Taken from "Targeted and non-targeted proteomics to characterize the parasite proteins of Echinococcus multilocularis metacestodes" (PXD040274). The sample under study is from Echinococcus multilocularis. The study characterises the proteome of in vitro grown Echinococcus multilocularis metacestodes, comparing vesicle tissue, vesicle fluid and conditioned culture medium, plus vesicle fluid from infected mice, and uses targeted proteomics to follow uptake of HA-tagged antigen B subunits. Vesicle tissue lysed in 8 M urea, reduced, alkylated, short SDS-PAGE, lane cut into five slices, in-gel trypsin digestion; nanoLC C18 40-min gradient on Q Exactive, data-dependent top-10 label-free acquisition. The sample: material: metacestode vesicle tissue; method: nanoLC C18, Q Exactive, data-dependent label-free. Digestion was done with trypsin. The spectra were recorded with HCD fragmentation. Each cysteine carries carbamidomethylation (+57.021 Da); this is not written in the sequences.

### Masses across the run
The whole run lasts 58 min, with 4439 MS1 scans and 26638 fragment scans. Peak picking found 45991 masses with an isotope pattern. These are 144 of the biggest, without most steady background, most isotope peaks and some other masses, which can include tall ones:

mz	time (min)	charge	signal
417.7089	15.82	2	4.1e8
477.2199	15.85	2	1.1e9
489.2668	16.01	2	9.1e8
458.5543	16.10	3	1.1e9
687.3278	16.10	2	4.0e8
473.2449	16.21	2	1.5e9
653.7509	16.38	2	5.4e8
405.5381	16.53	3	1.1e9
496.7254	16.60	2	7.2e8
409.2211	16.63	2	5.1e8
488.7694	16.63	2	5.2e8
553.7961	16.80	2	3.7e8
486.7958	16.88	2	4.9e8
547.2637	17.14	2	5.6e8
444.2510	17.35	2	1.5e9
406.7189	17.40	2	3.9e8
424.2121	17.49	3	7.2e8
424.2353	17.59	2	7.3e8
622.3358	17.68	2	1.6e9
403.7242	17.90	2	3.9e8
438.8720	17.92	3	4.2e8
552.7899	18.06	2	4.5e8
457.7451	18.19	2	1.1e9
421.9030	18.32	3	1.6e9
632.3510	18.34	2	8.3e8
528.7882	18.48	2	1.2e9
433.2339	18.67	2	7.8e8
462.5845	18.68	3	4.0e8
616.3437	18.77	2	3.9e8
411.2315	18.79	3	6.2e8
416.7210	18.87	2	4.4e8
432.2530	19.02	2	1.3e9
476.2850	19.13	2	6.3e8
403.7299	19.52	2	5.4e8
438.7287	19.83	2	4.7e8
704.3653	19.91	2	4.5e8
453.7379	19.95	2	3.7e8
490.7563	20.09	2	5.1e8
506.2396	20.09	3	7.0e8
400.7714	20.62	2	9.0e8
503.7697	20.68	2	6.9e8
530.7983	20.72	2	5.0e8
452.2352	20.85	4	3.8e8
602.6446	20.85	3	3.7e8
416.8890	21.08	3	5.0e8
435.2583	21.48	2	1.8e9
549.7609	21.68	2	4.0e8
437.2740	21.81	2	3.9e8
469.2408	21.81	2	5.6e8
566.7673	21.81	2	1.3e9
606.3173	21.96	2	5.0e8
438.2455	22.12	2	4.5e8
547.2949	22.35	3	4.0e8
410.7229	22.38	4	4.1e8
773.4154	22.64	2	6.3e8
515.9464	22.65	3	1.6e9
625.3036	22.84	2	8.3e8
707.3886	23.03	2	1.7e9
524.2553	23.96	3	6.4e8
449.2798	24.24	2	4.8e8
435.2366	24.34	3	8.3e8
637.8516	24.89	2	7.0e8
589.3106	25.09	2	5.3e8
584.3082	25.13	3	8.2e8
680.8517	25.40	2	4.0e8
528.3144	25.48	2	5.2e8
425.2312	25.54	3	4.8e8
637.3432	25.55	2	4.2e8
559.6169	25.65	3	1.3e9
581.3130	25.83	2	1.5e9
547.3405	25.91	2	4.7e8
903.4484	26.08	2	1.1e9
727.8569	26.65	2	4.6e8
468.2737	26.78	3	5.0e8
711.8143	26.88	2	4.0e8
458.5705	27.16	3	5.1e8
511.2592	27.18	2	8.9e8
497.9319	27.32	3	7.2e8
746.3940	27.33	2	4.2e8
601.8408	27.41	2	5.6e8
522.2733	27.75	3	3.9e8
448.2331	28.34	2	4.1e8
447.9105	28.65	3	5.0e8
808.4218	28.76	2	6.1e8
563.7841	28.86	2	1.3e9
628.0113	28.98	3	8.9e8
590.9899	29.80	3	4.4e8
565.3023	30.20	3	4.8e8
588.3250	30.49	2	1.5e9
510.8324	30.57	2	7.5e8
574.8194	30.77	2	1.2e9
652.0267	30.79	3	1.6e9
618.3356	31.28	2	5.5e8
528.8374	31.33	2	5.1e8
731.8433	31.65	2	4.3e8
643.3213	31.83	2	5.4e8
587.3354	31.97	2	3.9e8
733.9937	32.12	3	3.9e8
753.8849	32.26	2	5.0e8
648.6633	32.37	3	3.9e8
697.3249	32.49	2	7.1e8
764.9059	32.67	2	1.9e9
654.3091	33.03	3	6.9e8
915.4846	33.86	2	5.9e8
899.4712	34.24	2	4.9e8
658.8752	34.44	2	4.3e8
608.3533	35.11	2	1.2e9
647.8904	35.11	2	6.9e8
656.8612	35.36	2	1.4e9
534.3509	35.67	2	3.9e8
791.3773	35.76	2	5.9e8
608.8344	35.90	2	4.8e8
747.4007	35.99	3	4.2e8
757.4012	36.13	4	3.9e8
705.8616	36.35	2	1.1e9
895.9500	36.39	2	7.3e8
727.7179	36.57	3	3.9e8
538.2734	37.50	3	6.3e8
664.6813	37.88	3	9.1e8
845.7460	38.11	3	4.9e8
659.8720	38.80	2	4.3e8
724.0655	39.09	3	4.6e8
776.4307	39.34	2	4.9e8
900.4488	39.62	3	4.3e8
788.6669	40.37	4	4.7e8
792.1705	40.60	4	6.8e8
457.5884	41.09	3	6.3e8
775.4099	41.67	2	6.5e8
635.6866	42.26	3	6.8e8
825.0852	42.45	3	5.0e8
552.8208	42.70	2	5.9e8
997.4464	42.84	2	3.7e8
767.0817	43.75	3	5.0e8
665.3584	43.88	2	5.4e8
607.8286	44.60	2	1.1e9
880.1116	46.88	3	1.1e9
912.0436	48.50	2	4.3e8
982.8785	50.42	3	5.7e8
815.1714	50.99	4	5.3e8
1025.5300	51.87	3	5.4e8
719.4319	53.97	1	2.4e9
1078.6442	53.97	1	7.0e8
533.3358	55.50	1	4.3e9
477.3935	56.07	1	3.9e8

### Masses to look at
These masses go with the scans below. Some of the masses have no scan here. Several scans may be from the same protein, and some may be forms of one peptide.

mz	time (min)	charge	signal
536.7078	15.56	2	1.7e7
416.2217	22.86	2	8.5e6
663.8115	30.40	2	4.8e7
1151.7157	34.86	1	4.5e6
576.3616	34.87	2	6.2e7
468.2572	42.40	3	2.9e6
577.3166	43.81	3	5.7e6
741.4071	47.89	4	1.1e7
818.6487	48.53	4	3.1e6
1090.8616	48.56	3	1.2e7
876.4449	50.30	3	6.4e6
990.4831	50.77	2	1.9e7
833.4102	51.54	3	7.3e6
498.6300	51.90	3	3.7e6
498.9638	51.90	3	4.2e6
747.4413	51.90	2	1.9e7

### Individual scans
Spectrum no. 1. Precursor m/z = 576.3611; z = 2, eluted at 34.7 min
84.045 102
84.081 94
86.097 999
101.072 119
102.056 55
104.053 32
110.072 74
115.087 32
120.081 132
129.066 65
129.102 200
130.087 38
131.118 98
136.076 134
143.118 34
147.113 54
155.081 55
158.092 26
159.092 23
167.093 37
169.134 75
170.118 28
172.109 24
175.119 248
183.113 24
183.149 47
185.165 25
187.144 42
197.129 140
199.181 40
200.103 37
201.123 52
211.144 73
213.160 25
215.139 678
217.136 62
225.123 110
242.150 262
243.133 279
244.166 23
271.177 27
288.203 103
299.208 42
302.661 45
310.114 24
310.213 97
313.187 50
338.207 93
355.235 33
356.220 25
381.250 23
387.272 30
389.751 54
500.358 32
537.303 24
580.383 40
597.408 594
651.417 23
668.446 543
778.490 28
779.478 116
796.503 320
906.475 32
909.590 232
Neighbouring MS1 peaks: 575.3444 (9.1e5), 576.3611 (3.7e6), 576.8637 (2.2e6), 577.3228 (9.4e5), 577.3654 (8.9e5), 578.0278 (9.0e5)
Call: EILQAPLVIR
Est. probability: 0.99
From: Alpha-galactosidase (EmuJ_000340500, A0A068Y1K3)
Annotation: 175.119 [y1]; 288.203 [y2]; 387.272 [y3]; 500.358 [y4]; 597.408 [y5]; 299.208 [y5++]; 668.446 [y6]; 796.503 [y7]; 909.590 [y8]; 243.133 [b2]; 356.220 [b3]; 158.092 [y1-NH3]; 271.177 [y2-NH3]; 580.383 [y5-NH3]; 651.417 [y6-NH3]; 779.478 [y7-NH3]; 225.123 [b2-H2O]; 338.207 [b3-H2O]; 537.303 [b5-H2O]; 102.056 [a1]; 215.139 [a2]; 172.109 [internal-QA-CO]; 183.149 [internal-PL-CO]; 185.165 [internal-LV-CO]; 200.103 [internal-QA]; 211.144 [internal-PL]; 213.160 [internal-LV]; 242.150 [internal-LQ]; 310.213 [internal-PLV]; 313.187 [internal-LQA]; 355.235 [internal-ILQ]; 381.250 [internal-APLV]; 84.045 [E-H2O immonium]; 86.097 [L/I immonium]; 101.072 [Q immonium]

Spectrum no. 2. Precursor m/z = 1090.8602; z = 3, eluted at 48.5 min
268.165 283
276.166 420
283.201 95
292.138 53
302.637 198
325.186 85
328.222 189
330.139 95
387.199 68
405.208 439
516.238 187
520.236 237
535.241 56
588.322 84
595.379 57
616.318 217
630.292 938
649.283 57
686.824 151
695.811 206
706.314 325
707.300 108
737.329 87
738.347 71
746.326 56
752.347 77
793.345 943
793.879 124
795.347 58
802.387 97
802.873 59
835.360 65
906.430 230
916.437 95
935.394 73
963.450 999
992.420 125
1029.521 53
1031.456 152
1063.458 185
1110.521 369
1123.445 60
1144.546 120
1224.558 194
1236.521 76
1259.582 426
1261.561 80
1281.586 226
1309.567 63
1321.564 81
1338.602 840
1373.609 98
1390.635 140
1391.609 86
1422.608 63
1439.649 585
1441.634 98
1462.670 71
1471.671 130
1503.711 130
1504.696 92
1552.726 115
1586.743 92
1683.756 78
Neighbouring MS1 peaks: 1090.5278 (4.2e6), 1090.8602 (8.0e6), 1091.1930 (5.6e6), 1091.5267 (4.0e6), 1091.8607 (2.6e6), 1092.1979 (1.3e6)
Call: TLIPVAGPGHWNDLDMLTGGNFGLSWDETR with an M+1 precursor
Est. probability: 0.98
From: Alpha-galactosidase (EmuJ_000340500, A0A068Y1K3)
Annotation: 276.166 [y2]; 405.208 [y3]; 520.236 [y4]; 706.314 [y5]; 793.345 [y6]; 906.430 [y7]; 963.450 [y8]; 1110.521 [y9]; 1224.558 [y10]; 1281.586 [y11]; 1338.602 [y12]; 1439.649 [y13]; 1552.726 [y14]; 1683.756 [y15]; 1373.609 [y25++]; 1471.671 [y27++]; 328.222 [b3]; 595.379 [b6]; 387.199 [y3-H2O]; 1321.564 [y12-NH3]; 1422.608 [y13-NH3]; 1462.670 [y27-H2O++]; 268.165 [internal-PVA]; 292.138 [internal-PGH]; 325.186 [internal-PVAG]; 330.139 [internal-TGGN]

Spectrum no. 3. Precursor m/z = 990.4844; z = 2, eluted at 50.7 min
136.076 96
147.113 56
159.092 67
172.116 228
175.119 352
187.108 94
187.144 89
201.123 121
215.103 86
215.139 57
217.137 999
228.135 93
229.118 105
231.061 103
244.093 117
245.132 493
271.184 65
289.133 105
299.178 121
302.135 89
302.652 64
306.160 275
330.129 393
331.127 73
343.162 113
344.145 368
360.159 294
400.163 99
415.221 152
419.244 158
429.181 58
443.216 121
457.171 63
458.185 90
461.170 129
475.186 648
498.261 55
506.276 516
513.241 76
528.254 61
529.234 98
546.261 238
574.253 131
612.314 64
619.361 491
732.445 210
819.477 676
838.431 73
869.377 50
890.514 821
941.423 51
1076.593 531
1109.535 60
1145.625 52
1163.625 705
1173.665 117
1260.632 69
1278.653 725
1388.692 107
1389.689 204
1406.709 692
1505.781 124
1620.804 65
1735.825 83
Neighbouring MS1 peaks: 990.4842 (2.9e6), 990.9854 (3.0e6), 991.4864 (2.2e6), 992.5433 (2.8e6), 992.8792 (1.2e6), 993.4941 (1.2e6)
Call: MLDDVQDSWASILSIMR
Est. probability: 0.99
From: Alpha-galactosidase (EmuJ_000340500, A0A068Y1K3)
Annotation: 175.119 [y1]; 306.160 [y2]; 419.244 [y3]; 506.276 [y4]; 619.361 [y5]; 732.445 [y6]; 819.477 [y7]; 890.514 [y8]; 1076.593 [y9]; 1163.625 [y10]; 1278.653 [y11]; 1406.709 [y12]; 1505.781 [y13]; 1620.804 [y14]; 1735.825 [y15]; 245.132 [b2]; 360.159 [b3]; 475.186 [b4]; 574.253 [b5]; 289.133 [y2-NH3]; 1145.625 [y10-H2O]; 1260.632 [y11-H2O]; 1388.692 [y12-H2O]; 1389.689 [y12-NH3]; 457.171 [b4-H2O]; 217.137 [a2]; 546.261 [a5]; 187.108 [internal-DV-CO]; 201.123 [internal-SI]; 215.103 [internal-DV]; 228.135 [internal-VQ]; 229.118 [internal-LD]; 231.061 [internal-DD]; 244.093 [internal-QD]; 330.129 [internal-DDV]; 331.127 [internal-QDS]; 343.162 [internal-DVQ]; 344.145 [internal-LDD]; 443.216 [internal-LDDV]; 159.092 [W immonium]

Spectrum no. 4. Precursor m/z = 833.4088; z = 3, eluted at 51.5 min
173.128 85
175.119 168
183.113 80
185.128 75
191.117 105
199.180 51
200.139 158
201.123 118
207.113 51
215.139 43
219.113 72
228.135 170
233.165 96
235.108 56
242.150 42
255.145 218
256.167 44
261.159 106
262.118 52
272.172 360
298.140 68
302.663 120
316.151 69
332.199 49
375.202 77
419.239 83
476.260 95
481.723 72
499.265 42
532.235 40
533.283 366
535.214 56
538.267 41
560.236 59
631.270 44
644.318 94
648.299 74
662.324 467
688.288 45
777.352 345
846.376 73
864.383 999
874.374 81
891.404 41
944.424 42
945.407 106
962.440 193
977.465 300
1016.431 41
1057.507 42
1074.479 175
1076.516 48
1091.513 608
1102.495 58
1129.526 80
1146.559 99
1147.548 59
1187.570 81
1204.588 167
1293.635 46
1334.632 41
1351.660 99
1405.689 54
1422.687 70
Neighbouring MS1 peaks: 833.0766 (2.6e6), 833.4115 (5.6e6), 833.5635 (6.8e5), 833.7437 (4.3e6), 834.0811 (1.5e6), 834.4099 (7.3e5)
Call: LSDFNAGWALAFLNLSDEGGFPR with an M+1 precursor
Est. probability: 0.99
From: Alpha-galactosidase (EmuJ_000340500, A0A068Y1K3)
Annotation: 175.119 [y1]; 272.172 [y2]; 419.239 [y3]; 476.260 [y4]; 533.283 [y5]; 662.324 [y6]; 777.352 [y7]; 864.383 [y8]; 977.465 [y9]; 1091.513 [y10]; 1204.588 [y11]; 1351.660 [y12]; 201.123 [b2]; 316.151 [b3]; 648.299 [b6]; 891.404 [b8]; 962.440 [b9]; 1146.559 [b11]; 1293.635 [b12]; 255.145 [y2-NH3]; 644.318 [y6-H2O]; 846.376 [y8-H2O]; 1074.479 [y10-NH3]; 1187.570 [y11-NH3]; 1334.632 [y12-NH3]; 183.113 [b2-H2O]; 298.140 [b3-H2O]; 560.236 [b5-NH3]; 631.270 [b6-NH3]; 688.288 [b7-NH3]; 874.374 [b8-NH3]; 944.424 [b9-H2O]; 945.407 [b9-NH3]; 1057.507 [b10-H2O]; 1129.526 [b11-NH3]; 173.128 [a2]; 185.128 [internal-AL]; 191.117 [internal-AF-CO]; 200.139 [internal-LN-CO]; 219.113 [internal-AF]; 228.135 [internal-LN]; 233.165 [internal-FL-CO]; 256.167 [internal-ALA]; 261.159 [internal-FL]; 262.118 [internal-FN]; 332.199 [internal-LAF]; 375.202 [internal-FLN]

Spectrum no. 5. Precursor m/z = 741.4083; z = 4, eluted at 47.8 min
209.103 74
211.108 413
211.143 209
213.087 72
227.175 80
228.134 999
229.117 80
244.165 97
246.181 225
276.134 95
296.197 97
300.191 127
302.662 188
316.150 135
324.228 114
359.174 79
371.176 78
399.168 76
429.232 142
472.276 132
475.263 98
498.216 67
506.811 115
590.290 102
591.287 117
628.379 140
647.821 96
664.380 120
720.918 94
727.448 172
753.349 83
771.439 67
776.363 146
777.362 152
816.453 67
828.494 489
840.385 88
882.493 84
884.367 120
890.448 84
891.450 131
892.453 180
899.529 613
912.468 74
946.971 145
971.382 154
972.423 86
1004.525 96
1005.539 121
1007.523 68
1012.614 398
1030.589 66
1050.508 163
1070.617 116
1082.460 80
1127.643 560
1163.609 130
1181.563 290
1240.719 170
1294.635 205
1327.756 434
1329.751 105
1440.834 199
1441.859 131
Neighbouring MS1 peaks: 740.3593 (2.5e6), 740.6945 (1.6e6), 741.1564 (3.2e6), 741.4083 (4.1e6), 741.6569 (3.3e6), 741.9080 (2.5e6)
Call: VQMGVWAMHASPLIISLDLATVRPEVK with an M+1 precursor
Est. probability: 0.99
From: Alpha-galactosidase (EmuJ_000340500, A0A068Y1K3)
Annotation: 246.181 [y2]; 472.276 [y4]; 628.379 [y5]; 727.448 [y6]; 828.494 [y7]; 899.529 [y8]; 1012.614 [y9]; 506.811 [y9++]; 1127.643 [y10]; 1240.719 [y11]; 1327.756 [y12]; 664.380 [y12++]; 1440.834 [y13]; 720.918 [y13++]; 816.453 [y22+++]; 228.134 [b2]; 359.174 [b3]; 882.493 [y8-NH3]; 211.108 [b2-NH3]; 399.168 [b4-NH3]; 209.103 [internal-HA]; 211.143 [internal-PL]; 227.175 [internal-LI]; 229.117 [internal-LD]; 316.150 [internal-SLD]; 324.228 [internal-PLI]; 429.232 [internal-ISLD]

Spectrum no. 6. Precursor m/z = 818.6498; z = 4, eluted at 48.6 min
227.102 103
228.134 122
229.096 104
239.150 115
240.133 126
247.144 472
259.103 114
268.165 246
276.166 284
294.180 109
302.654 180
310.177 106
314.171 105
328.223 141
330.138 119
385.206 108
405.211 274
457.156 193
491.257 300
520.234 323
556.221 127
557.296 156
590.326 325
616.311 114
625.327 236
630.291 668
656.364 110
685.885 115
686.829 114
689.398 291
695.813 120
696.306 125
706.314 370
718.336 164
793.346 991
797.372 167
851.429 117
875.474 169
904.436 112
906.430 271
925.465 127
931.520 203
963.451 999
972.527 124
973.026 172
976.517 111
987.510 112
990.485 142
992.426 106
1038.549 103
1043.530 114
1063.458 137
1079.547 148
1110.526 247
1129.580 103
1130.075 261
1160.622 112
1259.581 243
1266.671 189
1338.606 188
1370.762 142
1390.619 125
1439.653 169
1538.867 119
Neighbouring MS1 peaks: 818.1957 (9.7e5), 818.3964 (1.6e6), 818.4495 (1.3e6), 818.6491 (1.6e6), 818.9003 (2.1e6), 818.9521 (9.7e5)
Call: TLIPVAGPGHWNDLDMLTGGNFGLSWDETR with an M+2 precursor
Est. probability: 0.85
From: Alpha-galactosidase (EmuJ_000340500, A0A068Y1K3)
Annotation: 276.166 [y2]; 405.211 [y3]; 520.234 [y4]; 706.314 [y5]; 793.346 [y6]; 906.430 [y7]; 963.451 [y8]; 1110.526 [y9]; 1338.606 [y12]; 1439.653 [y13]; 328.223 [b3]; 228.134 [internal-VAG]; 268.165 [internal-PVA]; 330.138 [internal-TGGN]

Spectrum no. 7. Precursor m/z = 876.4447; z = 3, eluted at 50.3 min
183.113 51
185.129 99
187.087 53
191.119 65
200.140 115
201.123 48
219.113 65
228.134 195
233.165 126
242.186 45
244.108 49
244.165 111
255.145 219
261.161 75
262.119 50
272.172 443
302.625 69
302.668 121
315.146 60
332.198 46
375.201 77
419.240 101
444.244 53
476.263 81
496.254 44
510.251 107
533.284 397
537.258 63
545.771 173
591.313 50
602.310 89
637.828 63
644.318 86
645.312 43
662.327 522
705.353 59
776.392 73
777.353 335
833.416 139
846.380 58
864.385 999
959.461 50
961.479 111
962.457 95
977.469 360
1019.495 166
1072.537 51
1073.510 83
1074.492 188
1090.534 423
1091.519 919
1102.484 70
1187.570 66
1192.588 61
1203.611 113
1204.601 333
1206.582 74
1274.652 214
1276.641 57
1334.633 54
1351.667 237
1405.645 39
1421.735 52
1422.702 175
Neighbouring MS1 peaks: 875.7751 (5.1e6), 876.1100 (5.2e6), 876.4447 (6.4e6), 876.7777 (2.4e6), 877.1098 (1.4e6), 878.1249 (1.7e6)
Call: KLSDFNAGWALAFLNLSDEGGFPR with an M+2 precursor
Est. probability: 0.99
From: Alpha-galactosidase (EmuJ_000340500, A0A068Y1K3)
Annotation: 272.172 [y2]; 419.240 [y3]; 476.263 [y4]; 533.284 [y5]; 662.327 [y6]; 777.353 [y7]; 864.385 [y8]; 977.469 [y9]; 1091.519 [y10]; 1204.601 [y11]; 1351.667 [y12]; 1422.702 [y13]; 242.186 [b2]; 444.244 [b4]; 591.313 [b5]; 705.353 [b6]; 776.392 [b7]; 833.416 [b8]; 1019.495 [b9]; 510.251 [b9++]; 1090.534 [b10]; 545.771 [b10++]; 1203.611 [b11]; 602.310 [b11++]; 1274.652 [b12]; 637.828 [b12++]; 1421.735 [b13]; 255.145 [y2-NH3]; 644.318 [y6-H2O]; 846.380 [y8-H2O]; 959.461 [y9-H2O]; 1074.492 [y10-NH3]; 1187.570 [y11-NH3]; 1334.633 [y12-NH3]; 1073.510 [b10-NH3]; 537.258 [b10-NH3++]; 183.113 [internal-LS-H2O]; 185.129 [internal-AL]; 191.119 [internal-AF-CO]; 200.140 [internal-LN-CO]; 201.123 [internal-LS]; 219.113 [internal-AF]; 228.134 [internal-LN]; 233.165 [internal-FL-CO]; 244.108 [internal-GW]; 261.161 [internal-FL]; 262.119 [internal-FN]; 315.146 [internal-AGW]; 332.198 [internal-LAF]; 375.201 [internal-FLN]

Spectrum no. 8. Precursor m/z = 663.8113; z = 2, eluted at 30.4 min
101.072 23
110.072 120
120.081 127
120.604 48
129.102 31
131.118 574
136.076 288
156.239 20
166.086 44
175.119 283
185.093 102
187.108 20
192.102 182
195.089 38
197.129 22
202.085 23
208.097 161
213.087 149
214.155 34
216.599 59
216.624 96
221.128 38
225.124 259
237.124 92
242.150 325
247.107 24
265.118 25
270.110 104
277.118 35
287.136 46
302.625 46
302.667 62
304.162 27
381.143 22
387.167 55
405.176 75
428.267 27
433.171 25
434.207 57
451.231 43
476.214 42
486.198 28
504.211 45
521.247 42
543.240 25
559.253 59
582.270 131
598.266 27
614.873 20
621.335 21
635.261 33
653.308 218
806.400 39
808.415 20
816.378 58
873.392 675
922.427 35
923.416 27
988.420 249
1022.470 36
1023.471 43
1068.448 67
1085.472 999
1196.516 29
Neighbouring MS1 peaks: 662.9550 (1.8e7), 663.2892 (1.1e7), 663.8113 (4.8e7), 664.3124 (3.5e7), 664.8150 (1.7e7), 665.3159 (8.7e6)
Call: IQPDGYAMFER
Est. probability: 0.99
From: Alpha-galactosidase (EmuJ_000340500, A0A068Y1K3)
Annotation: 175.119 [y1]; 304.162 [y2]; 451.231 [y3]; 582.270 [y4]; 653.308 [y5]; 816.378 [y6]; 873.392 [y7]; 988.420 [y8]; 1085.472 [y9]; 543.240 [y9++]; 242.150 [b2]; 287.136 [y2-NH3]; 434.207 [y3-NH3]; 486.198 [y8-NH3++]; 1068.448 [y9-NH3]; 598.266 [y10-H2O++]; 225.124 [b2-NH3]; 214.155 [a2]; 185.093 [internal-PD-CO]; 213.087 [internal-PD]; 270.110 [internal-PDG]; 277.118 [internal-FE]; 433.171 [internal-PDGY]; 504.211 [internal-PDGYA]; 101.072 [Q immonium]; 120.081 [F immonium]; 136.076 [Y immonium]

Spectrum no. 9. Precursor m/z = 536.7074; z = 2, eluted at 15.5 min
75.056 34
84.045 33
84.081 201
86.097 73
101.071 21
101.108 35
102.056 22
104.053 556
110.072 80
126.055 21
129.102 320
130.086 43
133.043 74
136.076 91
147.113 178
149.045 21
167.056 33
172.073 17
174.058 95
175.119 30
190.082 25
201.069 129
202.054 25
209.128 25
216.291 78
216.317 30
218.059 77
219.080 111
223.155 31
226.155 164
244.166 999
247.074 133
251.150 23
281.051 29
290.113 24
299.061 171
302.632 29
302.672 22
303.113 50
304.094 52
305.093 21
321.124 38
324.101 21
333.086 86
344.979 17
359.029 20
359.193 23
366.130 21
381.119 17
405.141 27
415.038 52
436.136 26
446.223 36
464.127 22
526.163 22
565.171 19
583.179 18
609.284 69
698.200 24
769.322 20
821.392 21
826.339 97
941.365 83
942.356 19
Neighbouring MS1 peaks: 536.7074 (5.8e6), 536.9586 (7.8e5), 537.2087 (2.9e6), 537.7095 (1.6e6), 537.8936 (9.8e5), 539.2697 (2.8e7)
Call: MDGCYSDPK
Est. probability: 0.99
From: Alpha-galactosidase (EmuJ_000340500, A0A068Y1K3)
Annotation: 147.113 [y1]; 244.166 [y2]; 359.193 [y3]; 446.223 [y4]; 609.284 [y5]; 769.322 [y6]; 826.339 [y7]; 941.365 [y8]; 247.074 [b2]; 304.094 [b3]; 464.127 [b4]; 129.102 [y1-H2O]; 130.086 [y1-NH3]; 226.155 [y2-H2O]; 219.080 [a2]; 218.059 [internal-GC]; 324.101 [internal-CY]; 333.086 [internal-DGC]; 366.130 [internal-YSD]; 381.119 [internal-GCY]; 526.163 [internal-CYSD]; 84.081 [K-NH3 immonium]; 101.108 [K immonium]; 104.053 [M immonium]; 133.043 [C(cam) immonium]; 136.076 [Y immonium]

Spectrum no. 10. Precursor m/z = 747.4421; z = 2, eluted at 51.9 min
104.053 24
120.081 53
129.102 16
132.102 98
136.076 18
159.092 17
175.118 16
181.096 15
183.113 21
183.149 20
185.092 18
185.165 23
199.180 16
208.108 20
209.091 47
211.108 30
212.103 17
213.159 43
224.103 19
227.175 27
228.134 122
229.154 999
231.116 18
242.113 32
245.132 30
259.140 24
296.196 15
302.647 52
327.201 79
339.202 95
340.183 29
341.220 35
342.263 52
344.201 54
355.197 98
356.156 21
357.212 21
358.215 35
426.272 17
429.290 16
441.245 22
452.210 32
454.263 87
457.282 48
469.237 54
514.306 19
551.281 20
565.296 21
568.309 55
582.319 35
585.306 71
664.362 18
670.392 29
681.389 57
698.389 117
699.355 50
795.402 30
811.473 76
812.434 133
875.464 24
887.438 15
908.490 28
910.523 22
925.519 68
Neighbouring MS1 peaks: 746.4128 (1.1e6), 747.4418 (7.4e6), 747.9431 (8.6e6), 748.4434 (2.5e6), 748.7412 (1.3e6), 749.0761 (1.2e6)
Call: INPSGIVMLIVQPL
Est. probability: 0.98
From: Alpha-galactosidase (EmuJ_000340500, A0A068Y1K3)
Annotation: 132.102 [y1]; 229.154 [y2]; 357.212 [y3]; 228.134 [b2]; 469.237 [b5]; 582.319 [b6]; 681.389 [b7]; 812.434 [b8]; 925.519 [b9]; 339.202 [y3-H2O]; 340.183 [y3-NH3]; 211.108 [b2-NH3]; 452.210 [b5-NH3]; 565.296 [b6-NH3]; 664.362 [b7-NH3]; 795.402 [b8-NH3]; 908.490 [b9-NH3]; 441.245 [a5]; 185.092 [internal-PS]; 185.165 [internal-IV-CO]; 199.180 [internal-LI-CO]; 212.103 [internal-NP]; 213.159 [internal-IV]; 224.103 [internal-PSG-H2O]; 227.175 [internal-LI]; 231.116 [internal-VM]; 242.113 [internal-PSG]; 245.132 [internal-ML]; 341.220 [internal-IVQ]; 344.201 [internal-IVM]; 355.197 [internal-PSGI]; 356.156 [internal-NPSG]; 358.215 [internal-MLI]; 454.263 [internal-PSGIV]; 457.282 [internal-IVML]; 585.306 [internal-PSGIVM]; 104.053 [M immonium]

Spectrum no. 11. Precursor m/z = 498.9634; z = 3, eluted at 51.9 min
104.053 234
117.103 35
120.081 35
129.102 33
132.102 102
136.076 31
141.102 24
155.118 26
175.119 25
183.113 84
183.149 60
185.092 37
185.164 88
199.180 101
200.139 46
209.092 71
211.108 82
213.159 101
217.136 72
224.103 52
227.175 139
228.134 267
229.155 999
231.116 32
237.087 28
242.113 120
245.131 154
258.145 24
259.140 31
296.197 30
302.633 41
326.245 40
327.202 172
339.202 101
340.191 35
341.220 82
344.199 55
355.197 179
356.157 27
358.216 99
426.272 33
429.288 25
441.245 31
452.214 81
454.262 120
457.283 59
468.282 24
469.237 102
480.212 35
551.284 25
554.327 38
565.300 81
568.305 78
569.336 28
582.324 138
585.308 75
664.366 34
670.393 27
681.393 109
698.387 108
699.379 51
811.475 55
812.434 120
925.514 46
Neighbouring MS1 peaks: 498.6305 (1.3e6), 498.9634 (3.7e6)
Call: INPSGIVMLIVQPL with an M+1 precursor
Est. probability: 0.99
From: Alpha-galactosidase (EmuJ_000340500, A0A068Y1K3)
Annotation: 132.102 [y1]; 229.155 [y2]; 228.134 [b2]; 469.237 [b5]; 582.324 [b6]; 681.393 [b7]; 812.434 [b8]; 925.514 [b9]; 339.202 [y3-H2O]; 340.191 [y3-NH3]; 211.108 [b2-NH3]; 452.214 [b5-NH3]; 565.300 [b6-NH3]; 664.366 [b7-NH3]; 200.139 [a2]; 441.245 [a5]; 554.327 [a6]; 185.092 [internal-PS]; 185.164 [internal-IV-CO]; 199.180 [internal-LI-CO]; 213.159 [internal-IV]; 217.136 [internal-ML-CO]; 224.103 [internal-PSG-H2O]; 227.175 [internal-LI]; 231.116 [internal-VM]; 242.113 [internal-PSG]; 245.131 [internal-ML]; 258.145 [internal-SGI]; 326.245 [internal-LIV]; 341.220 [internal-IVQ]; 344.199 [internal-IVM]; 355.197 [internal-PSGI]; 356.157 [internal-NPSG]; 358.216 [internal-MLI]; 457.283 [internal-IVML]; 585.308 [internal-PSGIVM]; 104.053 [M immonium]

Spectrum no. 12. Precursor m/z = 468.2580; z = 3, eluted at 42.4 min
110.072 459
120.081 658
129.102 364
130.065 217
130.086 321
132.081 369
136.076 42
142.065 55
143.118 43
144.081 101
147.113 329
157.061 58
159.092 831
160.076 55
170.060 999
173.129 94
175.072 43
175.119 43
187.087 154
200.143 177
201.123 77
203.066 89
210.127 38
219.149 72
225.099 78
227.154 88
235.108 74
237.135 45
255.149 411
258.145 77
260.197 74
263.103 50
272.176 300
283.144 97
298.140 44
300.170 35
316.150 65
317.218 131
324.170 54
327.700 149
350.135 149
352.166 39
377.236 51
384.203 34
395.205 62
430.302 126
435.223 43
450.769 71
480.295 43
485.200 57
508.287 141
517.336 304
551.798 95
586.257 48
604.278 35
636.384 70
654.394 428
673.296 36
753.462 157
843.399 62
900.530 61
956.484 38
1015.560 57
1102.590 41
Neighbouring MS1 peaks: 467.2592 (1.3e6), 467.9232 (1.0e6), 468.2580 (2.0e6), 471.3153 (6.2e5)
Call: WLSDFVHSLGLK with an M+1 precursor
Est. probability: 0.99
From: Alpha-galactosidase (EmuJ_000340500, A0A068Y1K3)
Annotation: 147.113 [y1]; 260.197 [y2]; 317.218 [y3]; 430.302 [y4]; 517.336 [y5]; 654.394 [y6]; 327.700 [y6++]; 753.462 [y7]; 377.236 [y7++]; 900.530 [y8]; 450.769 [y8++]; 1015.560 [y9]; 508.287 [y9++]; 1102.590 [y10]; 551.798 [y10++]; 300.170 [b2]; 129.102 [y1-H2O]; 130.086 [y1-NH3]; 636.384 [y6-H2O]; 272.176 [a2]; 173.129 [internal-LS-CO]; 175.072 [internal-SD-CO]; 201.123 [internal-LS]; 203.066 [internal-SD]; 225.099 [internal-HS]; 235.108 [internal-DF-CO]; 237.135 [internal-VH]; 258.145 [internal-SLG]; 263.103 [internal-DF]; 298.140 [internal-LSD-H2O]; 316.150 [internal-LSD]; 350.135 [internal-SDF]; 384.203 [internal-FVH]; 395.205 [internal-HSLG]; 110.072 [H immonium]; 120.081 [F immonium]; 159.092 [W immonium]

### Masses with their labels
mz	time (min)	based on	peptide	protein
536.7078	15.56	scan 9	MDGCYSDPK	Alpha-galactosidase (A0A068Y1K3)
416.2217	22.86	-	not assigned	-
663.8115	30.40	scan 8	IQPDGYAMFER	Alpha-galactosidase (A0A068Y1K3)
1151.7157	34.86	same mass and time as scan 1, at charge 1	EILQAPLVIR	Alpha-galactosidase (A0A068Y1K3)
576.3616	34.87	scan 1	EILQAPLVIR	Alpha-galactosidase (A0A068Y1K3)
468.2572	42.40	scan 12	WLSDFVHSLGLK with an M+1 precursor	Alpha-galactosidase (A0A068Y1K3)
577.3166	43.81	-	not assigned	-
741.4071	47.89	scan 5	VQMGVWAMHASPLIISLDLATVRPEVK with an M+1 precursor	Alpha-galactosidase (A0A068Y1K3)
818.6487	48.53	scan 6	TLIPVAGPGHWNDLDMLTGGNFGLSWDETR with an M+2 precursor	Alpha-galactosidase (A0A068Y1K3)
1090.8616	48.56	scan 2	TLIPVAGPGHWNDLDMLTGGNFGLSWDETR with an M+1 precursor	Alpha-galactosidase (A0A068Y1K3)
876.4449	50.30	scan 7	KLSDFNAGWALAFLNLSDEGGFPR with an M+2 precursor	Alpha-galactosidase (A0A068Y1K3)
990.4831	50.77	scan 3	MLDDVQDSWASILSIMR	Alpha-galactosidase (A0A068Y1K3)
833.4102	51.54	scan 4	LSDFNAGWALAFLNLSDEGGFPR with an M+1 precursor	Alpha-galactosidase (A0A068Y1K3)
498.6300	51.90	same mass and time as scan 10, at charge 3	INPSGIVMLIVQPL	Alpha-galactosidase (A0A068Y1K3)
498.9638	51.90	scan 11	INPSGIVMLIVQPL with an M+1 precursor	Alpha-galactosidase (A0A068Y1K3)
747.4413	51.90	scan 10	INPSGIVMLIVQPL	Alpha-galactosidase (A0A068Y1K3)

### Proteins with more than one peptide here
- Scans 1, 2, 3, 4, 5, 6, 7, 8, 9, 10, 11 and 12: 10 peptides of Alpha-galactosidase (EmuJ_000340500, A0A068Y1K3). These scans cover residues 122-133, 172-191, 232-248, 256-322, 347-370 and 415-428 of its 428 residues.